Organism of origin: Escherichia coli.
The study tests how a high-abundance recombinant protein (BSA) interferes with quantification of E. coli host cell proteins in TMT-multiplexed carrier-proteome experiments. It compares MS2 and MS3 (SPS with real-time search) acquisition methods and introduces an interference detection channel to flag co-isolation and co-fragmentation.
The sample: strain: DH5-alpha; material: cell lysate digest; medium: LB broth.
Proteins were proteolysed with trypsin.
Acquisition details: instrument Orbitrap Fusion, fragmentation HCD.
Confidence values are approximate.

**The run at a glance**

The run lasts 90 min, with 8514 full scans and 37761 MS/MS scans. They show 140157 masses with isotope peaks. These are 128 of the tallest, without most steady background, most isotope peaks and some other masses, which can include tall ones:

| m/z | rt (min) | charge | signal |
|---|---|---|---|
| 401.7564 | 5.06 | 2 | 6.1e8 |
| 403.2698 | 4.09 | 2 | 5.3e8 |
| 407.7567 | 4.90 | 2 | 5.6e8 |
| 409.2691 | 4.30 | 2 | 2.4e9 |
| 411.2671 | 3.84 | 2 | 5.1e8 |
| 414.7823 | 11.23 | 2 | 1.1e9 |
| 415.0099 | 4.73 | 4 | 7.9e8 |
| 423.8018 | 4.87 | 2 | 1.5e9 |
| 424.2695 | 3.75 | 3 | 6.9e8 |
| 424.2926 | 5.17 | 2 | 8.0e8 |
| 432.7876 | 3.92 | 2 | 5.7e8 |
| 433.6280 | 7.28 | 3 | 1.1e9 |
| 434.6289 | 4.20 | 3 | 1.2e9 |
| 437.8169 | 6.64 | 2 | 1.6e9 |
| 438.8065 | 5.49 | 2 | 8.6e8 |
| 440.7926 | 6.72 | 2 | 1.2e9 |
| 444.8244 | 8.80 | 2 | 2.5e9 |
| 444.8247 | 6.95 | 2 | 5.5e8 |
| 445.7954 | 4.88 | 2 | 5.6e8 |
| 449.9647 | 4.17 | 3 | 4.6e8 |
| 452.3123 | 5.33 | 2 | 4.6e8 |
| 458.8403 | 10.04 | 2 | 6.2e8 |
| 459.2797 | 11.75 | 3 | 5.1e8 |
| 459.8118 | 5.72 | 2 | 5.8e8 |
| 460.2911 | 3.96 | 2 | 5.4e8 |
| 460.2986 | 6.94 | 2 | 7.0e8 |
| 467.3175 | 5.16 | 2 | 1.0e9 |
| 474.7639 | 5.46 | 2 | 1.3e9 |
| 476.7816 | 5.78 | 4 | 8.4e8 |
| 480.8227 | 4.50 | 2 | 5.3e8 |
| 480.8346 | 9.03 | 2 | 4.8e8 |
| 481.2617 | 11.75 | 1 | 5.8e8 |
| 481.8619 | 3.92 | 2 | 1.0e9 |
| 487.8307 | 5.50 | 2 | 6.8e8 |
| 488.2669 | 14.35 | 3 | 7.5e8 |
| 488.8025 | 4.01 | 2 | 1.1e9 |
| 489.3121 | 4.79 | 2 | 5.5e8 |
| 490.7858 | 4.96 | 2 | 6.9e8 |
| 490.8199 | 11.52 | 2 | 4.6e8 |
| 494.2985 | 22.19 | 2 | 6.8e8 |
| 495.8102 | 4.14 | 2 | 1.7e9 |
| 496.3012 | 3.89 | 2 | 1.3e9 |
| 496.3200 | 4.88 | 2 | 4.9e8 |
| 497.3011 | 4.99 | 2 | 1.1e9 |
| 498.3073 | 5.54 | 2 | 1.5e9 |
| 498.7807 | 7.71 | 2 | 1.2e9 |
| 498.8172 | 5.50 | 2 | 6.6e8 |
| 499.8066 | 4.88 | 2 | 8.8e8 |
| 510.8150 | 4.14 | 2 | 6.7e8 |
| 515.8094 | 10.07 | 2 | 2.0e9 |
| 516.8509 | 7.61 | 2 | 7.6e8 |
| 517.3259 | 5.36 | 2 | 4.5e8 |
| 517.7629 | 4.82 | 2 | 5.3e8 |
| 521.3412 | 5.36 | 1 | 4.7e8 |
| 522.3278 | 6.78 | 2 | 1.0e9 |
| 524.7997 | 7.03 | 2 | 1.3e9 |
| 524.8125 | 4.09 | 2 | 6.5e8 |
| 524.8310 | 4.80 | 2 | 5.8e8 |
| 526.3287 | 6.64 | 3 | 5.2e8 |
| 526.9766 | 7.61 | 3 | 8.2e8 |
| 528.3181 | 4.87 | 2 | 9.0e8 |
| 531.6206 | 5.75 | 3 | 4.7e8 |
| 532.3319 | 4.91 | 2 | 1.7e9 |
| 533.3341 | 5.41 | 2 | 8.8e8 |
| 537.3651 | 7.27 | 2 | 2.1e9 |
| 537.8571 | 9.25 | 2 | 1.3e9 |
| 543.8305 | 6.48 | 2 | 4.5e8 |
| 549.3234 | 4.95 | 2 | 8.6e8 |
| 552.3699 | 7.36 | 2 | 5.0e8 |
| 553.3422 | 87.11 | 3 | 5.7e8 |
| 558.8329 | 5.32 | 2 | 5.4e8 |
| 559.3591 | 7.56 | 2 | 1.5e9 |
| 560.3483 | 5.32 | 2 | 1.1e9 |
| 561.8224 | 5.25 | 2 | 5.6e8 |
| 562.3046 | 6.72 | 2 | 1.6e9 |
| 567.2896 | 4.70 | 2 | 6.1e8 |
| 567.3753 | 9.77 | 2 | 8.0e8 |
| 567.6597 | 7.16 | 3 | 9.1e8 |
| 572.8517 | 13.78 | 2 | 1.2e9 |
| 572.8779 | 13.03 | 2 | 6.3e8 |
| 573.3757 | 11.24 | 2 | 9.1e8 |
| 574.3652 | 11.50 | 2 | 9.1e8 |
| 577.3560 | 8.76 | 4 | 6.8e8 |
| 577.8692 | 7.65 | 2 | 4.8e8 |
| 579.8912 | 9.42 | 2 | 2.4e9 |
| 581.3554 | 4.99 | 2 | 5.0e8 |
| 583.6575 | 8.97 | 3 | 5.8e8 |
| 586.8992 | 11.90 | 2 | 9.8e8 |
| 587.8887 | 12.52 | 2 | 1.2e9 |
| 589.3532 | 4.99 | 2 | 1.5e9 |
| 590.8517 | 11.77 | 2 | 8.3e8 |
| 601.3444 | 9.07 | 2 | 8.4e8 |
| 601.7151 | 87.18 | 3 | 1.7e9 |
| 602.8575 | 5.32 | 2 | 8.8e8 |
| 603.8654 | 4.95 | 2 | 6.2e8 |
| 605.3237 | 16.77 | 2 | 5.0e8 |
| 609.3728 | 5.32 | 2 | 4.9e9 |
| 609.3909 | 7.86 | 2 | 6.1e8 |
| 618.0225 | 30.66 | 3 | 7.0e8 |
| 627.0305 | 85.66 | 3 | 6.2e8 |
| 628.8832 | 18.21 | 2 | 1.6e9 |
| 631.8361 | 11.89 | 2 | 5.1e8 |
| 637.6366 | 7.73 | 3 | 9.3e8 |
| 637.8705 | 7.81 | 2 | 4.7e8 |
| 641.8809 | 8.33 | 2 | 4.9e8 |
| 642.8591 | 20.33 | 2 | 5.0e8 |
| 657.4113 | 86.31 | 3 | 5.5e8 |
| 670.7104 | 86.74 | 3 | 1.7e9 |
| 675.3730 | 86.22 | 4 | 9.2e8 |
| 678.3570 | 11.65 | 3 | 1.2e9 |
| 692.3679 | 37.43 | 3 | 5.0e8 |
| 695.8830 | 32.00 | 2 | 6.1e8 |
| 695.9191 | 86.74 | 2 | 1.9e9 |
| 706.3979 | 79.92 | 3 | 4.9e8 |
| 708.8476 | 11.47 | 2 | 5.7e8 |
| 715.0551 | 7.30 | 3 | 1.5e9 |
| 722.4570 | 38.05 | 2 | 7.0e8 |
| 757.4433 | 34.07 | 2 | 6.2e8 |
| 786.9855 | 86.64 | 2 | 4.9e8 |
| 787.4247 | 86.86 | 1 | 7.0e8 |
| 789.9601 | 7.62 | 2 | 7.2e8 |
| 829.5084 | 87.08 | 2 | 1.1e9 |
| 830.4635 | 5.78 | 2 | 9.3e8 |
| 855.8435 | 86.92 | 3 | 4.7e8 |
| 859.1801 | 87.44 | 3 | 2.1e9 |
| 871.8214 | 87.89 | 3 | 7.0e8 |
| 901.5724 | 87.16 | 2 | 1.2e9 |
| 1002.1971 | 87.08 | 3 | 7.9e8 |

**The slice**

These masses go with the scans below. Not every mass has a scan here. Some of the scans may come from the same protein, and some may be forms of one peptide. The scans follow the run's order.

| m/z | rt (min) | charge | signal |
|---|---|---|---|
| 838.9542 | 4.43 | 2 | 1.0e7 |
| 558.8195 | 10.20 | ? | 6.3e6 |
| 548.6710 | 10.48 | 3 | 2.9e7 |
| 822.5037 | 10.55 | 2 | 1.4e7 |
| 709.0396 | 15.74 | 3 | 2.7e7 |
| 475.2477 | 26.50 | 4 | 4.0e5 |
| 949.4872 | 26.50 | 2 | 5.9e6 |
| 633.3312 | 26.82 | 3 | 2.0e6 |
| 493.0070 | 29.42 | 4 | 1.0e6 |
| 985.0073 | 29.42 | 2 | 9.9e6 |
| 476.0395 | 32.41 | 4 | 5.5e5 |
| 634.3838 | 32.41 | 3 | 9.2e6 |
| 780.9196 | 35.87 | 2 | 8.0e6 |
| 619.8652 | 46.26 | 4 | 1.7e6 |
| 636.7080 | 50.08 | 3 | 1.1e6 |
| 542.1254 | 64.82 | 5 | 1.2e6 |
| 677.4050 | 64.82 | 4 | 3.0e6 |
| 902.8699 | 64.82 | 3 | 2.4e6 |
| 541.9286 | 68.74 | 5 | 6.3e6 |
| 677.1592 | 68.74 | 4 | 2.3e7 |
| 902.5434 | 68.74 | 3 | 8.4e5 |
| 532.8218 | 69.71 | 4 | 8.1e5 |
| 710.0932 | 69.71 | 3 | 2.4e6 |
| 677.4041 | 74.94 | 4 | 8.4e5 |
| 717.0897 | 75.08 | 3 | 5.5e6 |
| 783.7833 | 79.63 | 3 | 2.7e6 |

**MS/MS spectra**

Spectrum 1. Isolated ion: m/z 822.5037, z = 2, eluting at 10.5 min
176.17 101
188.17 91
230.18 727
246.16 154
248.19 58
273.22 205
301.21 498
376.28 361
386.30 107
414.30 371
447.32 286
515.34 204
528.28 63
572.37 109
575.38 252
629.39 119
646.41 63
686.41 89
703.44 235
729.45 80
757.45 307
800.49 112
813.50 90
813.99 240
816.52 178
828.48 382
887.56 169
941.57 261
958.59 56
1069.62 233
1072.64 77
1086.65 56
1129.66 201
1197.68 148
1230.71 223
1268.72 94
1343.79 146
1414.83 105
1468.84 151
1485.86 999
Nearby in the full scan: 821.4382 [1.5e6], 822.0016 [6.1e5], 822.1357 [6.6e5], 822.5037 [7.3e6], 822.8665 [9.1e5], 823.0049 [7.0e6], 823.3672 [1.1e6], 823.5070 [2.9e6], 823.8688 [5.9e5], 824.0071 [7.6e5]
ID: [+229.1629]-ALTGGQALQQAK[+229.1629] - 99%
Protein: Isocitrate lyase (aceA, P0A9G6)
Assignments: a1 = 273.22; b1 = 301.21; y1 = 376.28; a2 = 386.30; b2 = 414.30; y2 = 447.32; b3 = 515.34; b4 = 572.37; y3 = 575.38; b5 = 629.39; y4-NH3 = 686.41; y4 = 703.44; a6 = 729.45; b6 = 757.45; a7 = 800.49; parent-H2O²⁺ = 813.50; parent-NH3²⁺ = 813.99; y5 = 816.52; b7 = 828.48; y6 = 887.56; b8 = 941.57; b9 = 1069.62; y8 = 1072.64; y9 = 1129.66; b10 = 1197.68; y10 = 1230.71; b11 = 1268.72; y11 = 1343.79

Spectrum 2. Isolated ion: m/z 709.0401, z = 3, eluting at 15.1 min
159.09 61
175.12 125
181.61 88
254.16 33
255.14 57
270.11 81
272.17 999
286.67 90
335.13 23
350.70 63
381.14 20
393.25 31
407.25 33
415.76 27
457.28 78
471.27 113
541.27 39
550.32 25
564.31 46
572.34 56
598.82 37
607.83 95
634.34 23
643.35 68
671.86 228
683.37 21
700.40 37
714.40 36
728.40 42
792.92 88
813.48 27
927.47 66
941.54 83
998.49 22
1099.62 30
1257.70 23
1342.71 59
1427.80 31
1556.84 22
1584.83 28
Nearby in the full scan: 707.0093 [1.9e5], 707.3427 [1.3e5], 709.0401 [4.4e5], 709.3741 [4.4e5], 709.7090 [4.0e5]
ID: [+229.1629]-RADQIQWSAGIEPGDPR - 99%
Protein: Isocitrate lyase (aceA, P0A9G6)
Assignments: imm W = 159.09; y1 = 175.12; y2-H2O = 254.16; y2-NH3 = 255.14; int. PGD = 270.11; y2 = 272.17; b3²⁺ = 286.67; b4²⁺ = 350.70; b5²⁺ = 407.25; b6²⁺ = 471.27; y5 = 541.27; b7²⁺ = 564.31; b3 = 572.34; b8-H2O²⁺ = 598.82; b8²⁺ = 607.83; b9-H2O²⁺ = 634.34; b9²⁺ = 643.35; b10²⁺ = 671.86; b4-NH3 = 683.37; b4 = 700.40; b11²⁺ = 728.40; b12²⁺ = 792.92; b5 = 813.48; b15²⁺ = 927.47; b6 = 941.54; y10 = 998.49; b10 = 1342.71; a12 = 1556.84; b12 = 1584.83

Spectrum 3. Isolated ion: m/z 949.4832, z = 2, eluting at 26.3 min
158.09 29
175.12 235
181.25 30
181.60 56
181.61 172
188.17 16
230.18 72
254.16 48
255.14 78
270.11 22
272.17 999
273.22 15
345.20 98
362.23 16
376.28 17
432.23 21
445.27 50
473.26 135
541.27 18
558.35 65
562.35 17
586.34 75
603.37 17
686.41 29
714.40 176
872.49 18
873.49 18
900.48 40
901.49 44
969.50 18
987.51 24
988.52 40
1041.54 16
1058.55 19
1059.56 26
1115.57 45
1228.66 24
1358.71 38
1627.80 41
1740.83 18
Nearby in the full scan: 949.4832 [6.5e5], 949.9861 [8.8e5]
Compared with scan 2, the neutral mass is about 227.15 Da lighter. Recurring here: that scan's y1, y2 and y5. Moved by the same mass: scan 2's b3 to 345.20 (b1 here), b4 to 473.26 (b2 here), b5 to 586.34 (b3 here), b6 to 714.40 (b4 here), b10 to 1115.57 (b8 here).
ID: [+229.1629]-DQIQWSAGIEPGDPR - 99%
Protein: Isocitrate lyase (aceA, P0A9G6)
Assignments: y1-NH3 = 158.09; y1 = 175.12; y2-H2O = 254.16; y2-NH3 = 255.14; int. PGD = 270.11; y2 = 272.17; b1 = 345.20; a2 = 445.27; b2 = 473.26; y5 = 541.27; a3 = 558.35; b3 = 586.34; a4 = 686.41; b4 = 714.40; a5 = 872.49; a5 isotope = 873.49; b5 = 900.48; b5 isotope = 901.49; b6-H2O = 969.50; b6 = 987.51; b7-NH3 = 1041.54; b7 = 1058.55; b8 = 1115.57; b9 = 1228.66

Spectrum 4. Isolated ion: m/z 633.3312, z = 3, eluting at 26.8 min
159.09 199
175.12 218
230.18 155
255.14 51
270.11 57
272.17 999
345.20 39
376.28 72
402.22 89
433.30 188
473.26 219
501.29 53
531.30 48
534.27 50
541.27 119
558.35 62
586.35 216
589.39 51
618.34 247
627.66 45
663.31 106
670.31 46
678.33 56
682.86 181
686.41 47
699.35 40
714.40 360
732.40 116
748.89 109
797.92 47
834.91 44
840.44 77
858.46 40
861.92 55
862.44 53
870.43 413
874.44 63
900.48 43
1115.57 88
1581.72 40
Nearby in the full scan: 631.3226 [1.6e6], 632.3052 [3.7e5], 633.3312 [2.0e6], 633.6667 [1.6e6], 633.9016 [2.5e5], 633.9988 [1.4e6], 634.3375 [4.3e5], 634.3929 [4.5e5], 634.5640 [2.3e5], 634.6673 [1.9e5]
The same neutral mass as scan 3, at another charge. Shared peaks include that scan's b2, b3, b4, b5, b8, y1, y2 and y5.
ID: [+229.1629]-DQIQWSAGIEPGDPR - 99%
Protein: Isocitrate lyase (aceA, P0A9G6)
Assignments: imm W = 159.09; y1 = 175.12; y2-NH3 = 255.14; int. PGD = 270.11; y2 = 272.17; b1 = 345.20; b2 = 473.26; y5 = 541.27; a3 = 558.35; b3 = 586.35; parent-NH3³⁺ = 627.66; y6 = 670.31; a4 = 686.41; b4 = 714.40; b5 = 900.48; b8 = 1115.57

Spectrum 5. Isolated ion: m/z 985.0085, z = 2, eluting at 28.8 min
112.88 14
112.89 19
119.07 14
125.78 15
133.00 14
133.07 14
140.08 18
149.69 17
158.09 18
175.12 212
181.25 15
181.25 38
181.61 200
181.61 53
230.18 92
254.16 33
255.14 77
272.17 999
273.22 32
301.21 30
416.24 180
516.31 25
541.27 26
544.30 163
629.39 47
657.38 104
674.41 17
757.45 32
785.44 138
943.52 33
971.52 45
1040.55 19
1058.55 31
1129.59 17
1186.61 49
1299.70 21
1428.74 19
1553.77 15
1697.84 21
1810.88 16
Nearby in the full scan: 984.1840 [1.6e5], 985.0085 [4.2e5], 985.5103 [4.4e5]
Relative to scan 4, the neutral mass is about 71.03 Da heavier. The peaks in common include scan 4's y1, y2 and y5. Shifted by that mass: that scan's b1 to 416.24 (b2 here), b2 to 544.30 (b3 here), b3 to 657.38 (b4 here), b4 to 785.44 (b5 here), b5 to 971.52 (b6 here).
ID: [+229.1629]-ADQIQWSAGIEPGDPR - 99%
Protein: Isocitrate lyase (aceA, P0A9G6)
Assignments: y1-NH3 = 158.09; y1 = 175.12; y2-H2O = 254.16; y2-NH3 = 255.14; y2 = 272.17; a1 = 273.22; b1 = 301.21; b2 = 416.24; a3 = 516.31; y5 = 541.27; b3 = 544.30; a4 = 629.39; b4 = 657.38; a5 = 757.45; b5 = 785.44; a6 = 943.52; b6 = 971.52; b7-H2O = 1040.55; b7 = 1058.55; b8 = 1129.59; b9 = 1186.61; b10 = 1299.70; b11 = 1428.74; y14 = 1553.77; b14 = 1697.84

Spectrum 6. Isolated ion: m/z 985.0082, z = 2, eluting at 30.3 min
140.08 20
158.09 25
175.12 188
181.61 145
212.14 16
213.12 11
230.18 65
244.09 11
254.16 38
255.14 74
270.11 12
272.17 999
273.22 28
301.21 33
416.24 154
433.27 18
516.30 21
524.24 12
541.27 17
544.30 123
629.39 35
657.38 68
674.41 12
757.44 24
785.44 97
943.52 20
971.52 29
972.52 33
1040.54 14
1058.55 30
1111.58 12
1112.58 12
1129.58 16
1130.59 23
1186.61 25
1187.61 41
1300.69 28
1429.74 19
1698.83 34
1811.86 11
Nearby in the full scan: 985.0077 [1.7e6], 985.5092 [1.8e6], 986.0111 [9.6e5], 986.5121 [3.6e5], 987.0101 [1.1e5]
The same precursor as scan 5, but 2 min later. Shared peaks include scan 5's b5, b6, b7, b8, b9, y1, y2 and y5.
ID: [+229.1629]-ADQIQWSAGIEPGDPR - 99%
Protein: Isocitrate lyase (aceA, P0A9G6)
Assignments: y1-NH3 = 158.09; y1 = 175.12; int. DQ = 244.09; y2-H2O = 254.16; y2-NH3 = 255.14; int. PGD = 270.11; y2 = 272.17; b1 = 301.21; b2 = 416.24; a3 = 516.30; y5-NH3 = 524.24; y5 = 541.27; b3 = 544.30; a4 = 629.39; b4 = 657.38; a5 = 757.44; b5 = 785.44; a6 = 943.52; b6 = 971.52; b6 isotope = 972.52; b7-H2O = 1040.54; b7 = 1058.55; b8-H2O = 1111.58; b8-NH3 = 1112.58; b8 = 1129.58; b9 = 1186.61

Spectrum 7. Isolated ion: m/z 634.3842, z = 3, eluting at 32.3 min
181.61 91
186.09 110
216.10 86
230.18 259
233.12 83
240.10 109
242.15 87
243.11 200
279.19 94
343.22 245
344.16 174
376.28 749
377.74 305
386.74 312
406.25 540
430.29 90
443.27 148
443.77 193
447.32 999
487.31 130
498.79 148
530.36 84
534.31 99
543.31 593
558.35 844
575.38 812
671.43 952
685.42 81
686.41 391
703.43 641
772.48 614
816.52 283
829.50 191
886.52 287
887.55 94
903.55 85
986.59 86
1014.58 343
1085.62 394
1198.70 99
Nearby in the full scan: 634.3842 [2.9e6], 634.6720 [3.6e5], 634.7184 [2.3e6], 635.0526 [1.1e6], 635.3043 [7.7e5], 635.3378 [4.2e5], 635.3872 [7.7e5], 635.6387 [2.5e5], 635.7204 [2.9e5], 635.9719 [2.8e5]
Against scan 1, the neutral mass is about 257.14 Da heavier. Shared peaks include that scan's y1, y2, y3, y4, y5 and y6. Moved by the same mass: that scan's b1 to 558.35 (b4 here), b2 to 671.43 (b5 here), b3 to 772.48 (b6 here), b4 to 829.50 (b7 here), b5 to 886.52 (b8 here).
ID: [+229.1629]-SLGALTGGQALQQAK[+229.1629] - 99%
Protein: Isocitrate lyase (aceA, P0A9G6)
Assignments: int. GQ = 186.09; int. TGG = 216.10; int. LQ = 242.15; int. GGQ = 243.11; int. TGGQ = 344.16; y1 = 376.28; b2 = 430.29; y2 = 447.32; b3 = 487.31; a4 = 530.36; b4 = 558.35; y3 = 575.38; b5 = 671.43; y4-H2O = 685.42; y4-NH3 = 686.41; y4 = 703.43; b6 = 772.48; y5 = 816.52; b7 = 829.50; b8 = 886.52; y6 = 887.55; a9 = 986.59; b9 = 1014.58; b10 = 1085.62; b11 = 1198.70

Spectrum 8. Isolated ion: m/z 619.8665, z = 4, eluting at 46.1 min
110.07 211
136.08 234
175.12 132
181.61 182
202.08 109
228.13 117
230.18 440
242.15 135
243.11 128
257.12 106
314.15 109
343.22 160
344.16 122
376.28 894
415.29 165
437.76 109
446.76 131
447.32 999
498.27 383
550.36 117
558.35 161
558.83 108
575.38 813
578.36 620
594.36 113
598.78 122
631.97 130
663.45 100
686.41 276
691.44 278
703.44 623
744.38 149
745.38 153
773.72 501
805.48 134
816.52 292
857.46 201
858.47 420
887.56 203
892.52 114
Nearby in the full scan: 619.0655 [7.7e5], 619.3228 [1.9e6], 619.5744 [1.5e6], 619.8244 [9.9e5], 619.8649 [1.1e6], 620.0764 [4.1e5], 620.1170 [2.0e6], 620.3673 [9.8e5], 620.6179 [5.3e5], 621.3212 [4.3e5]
Against scan 7, the neutral mass is about 575.31 Da heavier. The peaks in common include that scan's y1, y2, y3, y4, y5 and y6.
ID: K[+229.1629]GYINSLGALTGGQALQQAK[+229.1629] - 90% or [+229.1629]-KGYINSLGALTGGQALQQAK[+229.1629] - 10%
The peaks do not settle the modification site.
Protein: Isocitrate lyase (aceA, P0A9G6)
Assignments under the best match: imm Y = 136.08; int. NS = 202.08; int. IN = 228.13; int. LQ = 242.15; int. GGQ = 243.11; int. QQ = 257.12; y1 = 376.28; b2 = 415.29; b6-H2O²⁺ = 437.76; b6²⁺ = 446.76; y2 = 447.32; a3 = 550.36; y3-NH3 = 558.35; b9-NH3²⁺ = 558.83; y3 = 575.38; b3 = 578.36; a4 = 663.45; y4-NH3 = 686.41; b4 = 691.44; y4 = 703.44; b5 = 805.48; y5 = 816.52; y6 = 887.56; b6 = 892.52

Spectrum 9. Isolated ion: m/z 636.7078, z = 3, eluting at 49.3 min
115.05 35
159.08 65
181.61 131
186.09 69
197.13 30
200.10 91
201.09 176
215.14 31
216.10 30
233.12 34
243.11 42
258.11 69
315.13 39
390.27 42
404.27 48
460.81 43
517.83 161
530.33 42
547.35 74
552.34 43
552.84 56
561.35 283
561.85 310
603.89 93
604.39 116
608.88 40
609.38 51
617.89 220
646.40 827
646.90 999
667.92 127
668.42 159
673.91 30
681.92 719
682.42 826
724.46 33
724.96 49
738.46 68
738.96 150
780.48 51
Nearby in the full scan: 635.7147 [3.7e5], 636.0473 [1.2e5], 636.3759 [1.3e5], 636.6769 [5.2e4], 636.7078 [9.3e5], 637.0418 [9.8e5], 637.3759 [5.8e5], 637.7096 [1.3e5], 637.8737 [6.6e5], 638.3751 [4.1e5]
ID: [+229.1629]-K[+229.1629]GYINSLGALTGGQA - 99%
Protein: Isocitrate lyase (aceA, P0A9G6)
Assignments: int. GG = 115.05; int. TG = 159.08; y2-NH3 = 201.09; y3-NH3 = 258.11; y4-NH3 = 315.13; b3²⁺ = 404.27; b4²⁺ = 460.81; b5²⁺ = 517.83; b6-H2O²⁺ = 552.34; b6-H2O²⁺ isotope = 552.84; b6²⁺ = 561.35; b6²⁺ isotope = 561.85; b7-H2O²⁺ = 608.88; b7-H2O²⁺ isotope = 609.38; b7²⁺ = 617.89; b8²⁺ = 646.40; b8²⁺ isotope = 646.90; b9²⁺ = 681.92; b9²⁺ isotope = 682.42; b10²⁺ = 738.46; b11-NH3²⁺ = 780.48

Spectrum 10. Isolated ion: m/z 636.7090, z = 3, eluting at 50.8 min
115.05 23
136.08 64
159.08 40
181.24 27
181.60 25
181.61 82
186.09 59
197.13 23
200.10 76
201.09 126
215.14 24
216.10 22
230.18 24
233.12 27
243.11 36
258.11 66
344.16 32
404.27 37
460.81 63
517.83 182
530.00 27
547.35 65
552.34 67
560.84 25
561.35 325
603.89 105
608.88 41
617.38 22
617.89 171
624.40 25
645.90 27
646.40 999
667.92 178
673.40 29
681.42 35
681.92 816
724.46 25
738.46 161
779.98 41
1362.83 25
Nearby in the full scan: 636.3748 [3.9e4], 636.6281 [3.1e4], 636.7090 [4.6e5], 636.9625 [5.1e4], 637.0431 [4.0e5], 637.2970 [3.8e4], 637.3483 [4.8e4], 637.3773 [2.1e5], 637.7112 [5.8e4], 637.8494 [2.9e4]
The same precursor as scan 9, but 2 min later. Shared peaks include scan 9's b3²⁺, b4²⁺, b5²⁺, b6²⁺, b7²⁺, b8²⁺, b9²⁺ and b10²⁺.
ID: [+229.1629]-K[+229.1629]GYINSLGALTGGQA - 99%
Protein: Isocitrate lyase (aceA, P0A9G6)
Assignments: int. GG = 115.05; imm Y = 136.08; y2-NH3 = 201.09; y3-NH3 = 258.11; b3²⁺ = 404.27; b4²⁺ = 460.81; b5²⁺ = 517.83; b6-H2O²⁺ = 552.34; b6²⁺ = 561.35; b7-H2O²⁺ = 608.88; b7²⁺ = 617.89; b8²⁺ = 646.40; b9-NH3²⁺ = 673.40; b9²⁺ = 681.92; b10²⁺ = 738.46; b11-H2O²⁺ = 779.98; b9 = 1362.83

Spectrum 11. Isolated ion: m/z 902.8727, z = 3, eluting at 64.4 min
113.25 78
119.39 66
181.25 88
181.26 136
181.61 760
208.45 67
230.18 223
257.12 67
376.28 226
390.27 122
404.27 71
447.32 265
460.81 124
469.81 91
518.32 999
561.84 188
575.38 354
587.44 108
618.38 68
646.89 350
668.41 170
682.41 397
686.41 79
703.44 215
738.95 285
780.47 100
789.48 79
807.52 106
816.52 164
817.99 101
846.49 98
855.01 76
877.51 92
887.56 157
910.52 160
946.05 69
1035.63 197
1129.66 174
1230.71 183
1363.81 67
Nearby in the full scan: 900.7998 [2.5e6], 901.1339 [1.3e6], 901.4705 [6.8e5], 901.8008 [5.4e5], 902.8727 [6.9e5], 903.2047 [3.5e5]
Relative to scan 8, this peptide measures about 230.16 Da heavier. The peaks in common include that scan's y1, y2, y3, y4, y5 and y6. Moved by the same mass, divided by the ion's charge: that scan's b5 to 1035.63, b6²⁺ to 561.84.
ID: [+229.1629]-K[+229.1629]GYIN[+0.9840]SLGALTGGQALQQAK[+229.1629] - 99%
Protein: Isocitrate lyase (aceA, P0A9G6)
Assignments: int. QQ = 257.12; y1 = 376.28; b3²⁺ = 404.27; y2 = 447.32; b4²⁺ = 460.81; b5²⁺ = 518.32; b6²⁺ = 561.84; y3 = 575.38; b1 = 587.44; b7²⁺ = 618.38; b8²⁺ = 646.89; b9²⁺ = 682.41; y4-NH3 = 686.41; y4 = 703.44; b10²⁺ = 738.95; b11-H2O²⁺ = 780.47; b11²⁺ = 789.48; b3 = 807.52; y5 = 816.52; b12²⁺ = 817.99; b13²⁺ = 846.49; y6 = 887.56; b14²⁺ = 910.52; b15²⁺ = 946.05; b5 = 1035.63; y9 = 1129.66; y10 = 1230.71; b9 = 1363.81

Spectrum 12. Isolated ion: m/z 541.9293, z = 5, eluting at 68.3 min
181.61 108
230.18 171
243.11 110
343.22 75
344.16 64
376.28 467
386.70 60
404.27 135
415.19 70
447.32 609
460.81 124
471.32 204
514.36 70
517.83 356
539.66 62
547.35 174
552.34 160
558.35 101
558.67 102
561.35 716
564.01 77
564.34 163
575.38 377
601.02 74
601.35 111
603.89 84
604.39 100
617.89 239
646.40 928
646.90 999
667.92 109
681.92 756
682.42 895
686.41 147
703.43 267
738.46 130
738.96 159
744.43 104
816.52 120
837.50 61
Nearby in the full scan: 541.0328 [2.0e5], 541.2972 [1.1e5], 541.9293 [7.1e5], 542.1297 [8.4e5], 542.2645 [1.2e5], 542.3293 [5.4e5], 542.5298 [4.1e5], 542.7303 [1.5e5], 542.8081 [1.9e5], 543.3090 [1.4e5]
Against scan 8, this peptide measures about 229.17 Da heavier. Shared peaks include that scan's y1, y2, y3, y4 and y5. Moved by the same mass, divided by the ion's charge: scan 8's b6²⁺ to 561.35.
ID: [+229.1629]-K[+229.1629]GYINSLGALTGGQALQQAK[+229.1629] - 99%
Protein: Isocitrate lyase (aceA, P0A9G6)
Assignments: y1 = 376.28; b3²⁺ = 404.27; y2 = 447.32; b4²⁺ = 460.81; b5²⁺ = 517.83; b6-H2O²⁺ = 552.34; y3-NH3 = 558.35; b6²⁺ = 561.35; y3 = 575.38; b7²⁺ = 617.89; b8²⁺ = 646.40; b8²⁺ isotope = 646.90; b9²⁺ = 681.92; b9²⁺ isotope = 682.42; y4-NH3 = 686.41; y4 = 703.43; b10²⁺ = 738.46; b10²⁺ isotope = 738.96; y5 = 816.52; b13-NH3²⁺ = 837.50

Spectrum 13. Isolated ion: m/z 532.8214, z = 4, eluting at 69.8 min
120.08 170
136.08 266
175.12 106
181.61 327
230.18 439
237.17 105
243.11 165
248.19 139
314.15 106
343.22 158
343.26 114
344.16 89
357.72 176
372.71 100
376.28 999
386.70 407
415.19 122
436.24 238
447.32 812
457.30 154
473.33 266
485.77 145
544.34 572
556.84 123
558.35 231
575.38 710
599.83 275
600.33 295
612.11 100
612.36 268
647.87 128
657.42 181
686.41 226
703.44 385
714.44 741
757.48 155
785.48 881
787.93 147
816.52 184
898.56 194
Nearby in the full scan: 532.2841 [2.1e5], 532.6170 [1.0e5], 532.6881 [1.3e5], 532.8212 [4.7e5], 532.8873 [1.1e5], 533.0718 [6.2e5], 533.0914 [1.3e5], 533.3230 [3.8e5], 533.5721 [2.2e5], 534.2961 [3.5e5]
Compared with scan 7, the neutral mass is about 227.13 Da heavier. Recurring here: scan 7's y1, y2, y3, y4 and y5. Shifted by that mass: scan 7's b2 to 657.42 (b4 here), b3 to 714.44 (b5 here), b4 to 785.48 (b6 here), b5 to 898.56 (b7 here).
ID: [+229.1629]-INSLGALTGGQALQQAK[+229.1629] - 99%
Protein: Isocitrate lyase (aceA, P0A9G6)
Assignments: b1 = 343.26; y1 = 376.28; y2 = 447.32; b2 = 457.30; b3 = 544.34; y3-NH3 = 558.35; y3 = 575.38; b4 = 657.42; y4-NH3 = 686.41; y4 = 703.44; b5 = 714.44; a6 = 757.48; b6 = 785.48; y5 = 816.52; b7 = 898.56

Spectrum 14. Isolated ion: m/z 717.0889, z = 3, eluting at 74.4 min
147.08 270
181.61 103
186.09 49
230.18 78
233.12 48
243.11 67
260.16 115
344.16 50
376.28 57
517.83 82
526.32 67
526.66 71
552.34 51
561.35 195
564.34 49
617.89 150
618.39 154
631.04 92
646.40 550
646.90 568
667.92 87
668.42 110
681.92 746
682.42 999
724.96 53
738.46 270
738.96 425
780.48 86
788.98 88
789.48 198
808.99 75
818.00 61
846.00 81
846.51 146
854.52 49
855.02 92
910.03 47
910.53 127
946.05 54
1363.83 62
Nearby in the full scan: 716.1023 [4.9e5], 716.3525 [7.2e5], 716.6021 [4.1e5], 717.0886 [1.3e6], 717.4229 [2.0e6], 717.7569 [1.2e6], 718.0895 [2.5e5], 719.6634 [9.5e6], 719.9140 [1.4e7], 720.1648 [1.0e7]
Relative to scan 10, the neutral mass is about 241.14 Da heavier. Recurring here: that scan's b5²⁺, b6²⁺, b7²⁺, b8²⁺, b9²⁺ and b10²⁺.
ID: [+229.1629]-K[+229.1629]GYINSLGALTGGQALQ - 99%
Protein: Isocitrate lyase (aceA, P0A9G6)
Assignments: y1 = 147.08; int. GQ = 186.09; y2 = 260.16; b5²⁺ = 517.83; b6-H2O²⁺ = 552.34; b6²⁺ = 561.35; b7²⁺ = 617.89; b7²⁺ isotope = 618.39; b8²⁺ = 646.40; b8²⁺ isotope = 646.90; b9²⁺ = 681.92; b9²⁺ isotope = 682.42; b10²⁺ = 738.46; b10²⁺ isotope = 738.96; b11²⁺ = 788.98; b13²⁺ = 846.00; b13²⁺ isotope = 846.51; b14²⁺ = 910.03

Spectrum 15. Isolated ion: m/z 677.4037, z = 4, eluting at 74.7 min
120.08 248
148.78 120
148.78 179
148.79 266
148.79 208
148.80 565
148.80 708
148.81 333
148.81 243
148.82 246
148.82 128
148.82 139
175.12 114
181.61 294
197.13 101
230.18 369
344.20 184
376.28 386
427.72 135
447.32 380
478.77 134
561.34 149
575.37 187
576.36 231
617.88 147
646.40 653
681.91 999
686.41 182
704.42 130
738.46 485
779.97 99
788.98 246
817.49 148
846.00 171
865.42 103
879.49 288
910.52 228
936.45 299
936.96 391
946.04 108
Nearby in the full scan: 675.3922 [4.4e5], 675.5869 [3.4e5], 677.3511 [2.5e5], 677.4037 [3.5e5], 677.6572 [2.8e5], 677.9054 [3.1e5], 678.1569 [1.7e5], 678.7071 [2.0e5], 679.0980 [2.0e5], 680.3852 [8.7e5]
The same neutral mass as scan 11, at another charge, but 10 min later. A modification may sit on another residue here, which would move the fragments between the two sites. The peaks in common include that scan's b14²⁺, b15²⁺, y1, y2 and y3.
ID: [+229.1629]-K[+229.1629]GYINSLGALTGGQ[+0.9840]ALQQAK[+229.1629] - 65% or [+229.1629]-K[+229.1629]GYINSLGALTGGQALQ[+0.9840]QAK[+229.1629] - 20% or [+229.1629]-K[+229.1629]GYINSLGALTGGQALQQ[+0.9840]AK[+229.1629] - 15%
The peaks do not settle the modification site.
Protein: Isocitrate lyase (aceA, P0A9G6)
Assignments under the best match: y1 = 376.28; y2 = 447.32; b6²⁺ = 561.34; y3 = 575.37; b7²⁺ = 617.88; b8²⁺ = 646.40; b9²⁺ = 681.91; y4-NH3 = 686.41; b10²⁺ = 738.46; b11-H2O²⁺ = 779.97; b11²⁺ = 788.98; b12²⁺ = 817.49; b13²⁺ = 846.00; b14²⁺ = 910.52; b15²⁺ = 946.04

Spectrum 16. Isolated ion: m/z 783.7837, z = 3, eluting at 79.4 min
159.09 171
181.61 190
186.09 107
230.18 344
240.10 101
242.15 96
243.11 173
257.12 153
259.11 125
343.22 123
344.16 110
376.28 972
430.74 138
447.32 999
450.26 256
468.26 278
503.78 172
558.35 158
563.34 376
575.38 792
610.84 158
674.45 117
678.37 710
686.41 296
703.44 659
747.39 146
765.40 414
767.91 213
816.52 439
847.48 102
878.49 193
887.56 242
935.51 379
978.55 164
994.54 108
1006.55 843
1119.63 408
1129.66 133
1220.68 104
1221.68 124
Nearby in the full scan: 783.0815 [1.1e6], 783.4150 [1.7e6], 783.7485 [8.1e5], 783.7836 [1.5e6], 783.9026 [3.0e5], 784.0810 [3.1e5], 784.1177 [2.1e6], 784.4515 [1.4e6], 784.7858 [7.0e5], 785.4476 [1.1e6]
Against scan 11, this peptide measures about 357.27 Da lighter. Shared peaks include scan 11's y1, y2, y3, y4, y5, y6 and y9. Moved by the same mass: scan 11's b3 to 450.26 (b2 here), b5 to 678.37 (b4 here), b9 to 1006.55 (b8 here).
ID: [+229.1629]-GYIN[+0.9840]SLGALTGGQALQQAK[+229.1629] - 99%
Protein: Isocitrate lyase (aceA, P0A9G6)
Assignments: int. GQ = 186.09; int. LQ = 242.15; int. GGQ = 243.11; int. QQ = 257.12; int. TGGQ = 344.16; y1 = 376.28; y2 = 447.32; b2 = 450.26; y3-NH3 = 558.35; b3 = 563.34; y3 = 575.38; b4 = 678.37; y4-NH3 = 686.41; y4 = 703.44; b5-H2O = 747.39; b5 = 765.40; y5 = 816.52; b6 = 878.49; y6 = 887.56; b7 = 935.51; a8 = 978.55; b8 = 1006.55; b9 = 1119.63; y9 = 1129.66; b10 = 1220.68; b10 isotope = 1221.68

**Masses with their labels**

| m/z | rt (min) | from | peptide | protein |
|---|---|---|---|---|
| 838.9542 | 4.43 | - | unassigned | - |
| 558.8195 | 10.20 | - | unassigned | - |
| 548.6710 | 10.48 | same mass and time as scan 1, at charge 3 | [+229.1629]-ALTGGQALQQAK[+229.1629] | aceA |
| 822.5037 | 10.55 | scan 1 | [+229.1629]-ALTGGQALQQAK[+229.1629] | aceA |
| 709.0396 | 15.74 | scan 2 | [+229.1629]-RADQIQWSAGIEPGDPR | aceA |
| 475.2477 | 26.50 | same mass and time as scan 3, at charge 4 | [+229.1629]-DQIQWSAGIEPGDPR | aceA |
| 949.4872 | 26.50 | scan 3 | [+229.1629]-DQIQWSAGIEPGDPR | aceA |
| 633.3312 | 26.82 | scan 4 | [+229.1629]-DQIQWSAGIEPGDPR | aceA |
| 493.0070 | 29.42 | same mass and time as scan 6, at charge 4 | [+229.1629]-ADQIQWSAGIEPGDPR | aceA |
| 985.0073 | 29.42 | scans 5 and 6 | [+229.1629]-ADQIQWSAGIEPGDPR | aceA |
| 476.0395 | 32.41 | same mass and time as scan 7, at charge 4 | [+229.1629]-SLGALTGGQALQQAK[+229.1629] | aceA |
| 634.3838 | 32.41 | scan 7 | [+229.1629]-SLGALTGGQALQQAK[+229.1629] | aceA |
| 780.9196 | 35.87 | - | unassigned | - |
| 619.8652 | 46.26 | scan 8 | K[+229.1629]GYINSLGALTGGQALQQAK[+229.1629] (site uncertain) | aceA |
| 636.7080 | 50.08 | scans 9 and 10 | [+229.1629]-K[+229.1629]GYINSLGALTGGQA | aceA |
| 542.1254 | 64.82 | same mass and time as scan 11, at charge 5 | [+229.1629]-K[+229.1629]GYIN[+0.9840]SLGALTGGQALQQAK[+229.1629] | aceA |
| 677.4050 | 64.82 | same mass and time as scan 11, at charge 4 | [+229.1629]-K[+229.1629]GYIN[+0.9840]SLGALTGGQALQQAK[+229.1629] | aceA |
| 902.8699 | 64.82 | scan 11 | [+229.1629]-K[+229.1629]GYIN[+0.9840]SLGALTGGQALQQAK[+229.1629] | aceA |
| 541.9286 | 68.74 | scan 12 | [+229.1629]-K[+229.1629]GYINSLGALTGGQALQQAK[+229.1629] | aceA |
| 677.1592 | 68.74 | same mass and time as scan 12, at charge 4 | [+229.1629]-K[+229.1629]GYINSLGALTGGQALQQAK[+229.1629] | aceA |
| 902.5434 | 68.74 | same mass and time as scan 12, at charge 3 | [+229.1629]-K[+229.1629]GYINSLGALTGGQALQQAK[+229.1629] | aceA |
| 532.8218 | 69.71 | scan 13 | [+229.1629]-INSLGALTGGQALQQAK[+229.1629] | aceA |
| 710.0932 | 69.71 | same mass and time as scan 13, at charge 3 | [+229.1629]-INSLGALTGGQALQQAK[+229.1629] | aceA |
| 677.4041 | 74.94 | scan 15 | [+229.1629]-K[+229.1629]GYINSLGALTGGQ[+0.9840]ALQQAK[+229.1629] (site uncertain) | aceA |
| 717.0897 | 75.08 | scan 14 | [+229.1629]-K[+229.1629]GYINSLGALTGGQALQ | aceA |
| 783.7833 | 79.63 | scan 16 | [+229.1629]-GYIN[+0.9840]SLGALTGGQALQQAK[+229.1629] | aceA |

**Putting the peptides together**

- Scans 1, 2, 3, 4, 5, 6, 7, 8, 9, 10, 11, 12, 13, 14, 15 and 16: 10 peptides of Isocitrate lyase (aceA, P0A9G6). These scans cover residues 63-82 and 130-146 of its 434 residues.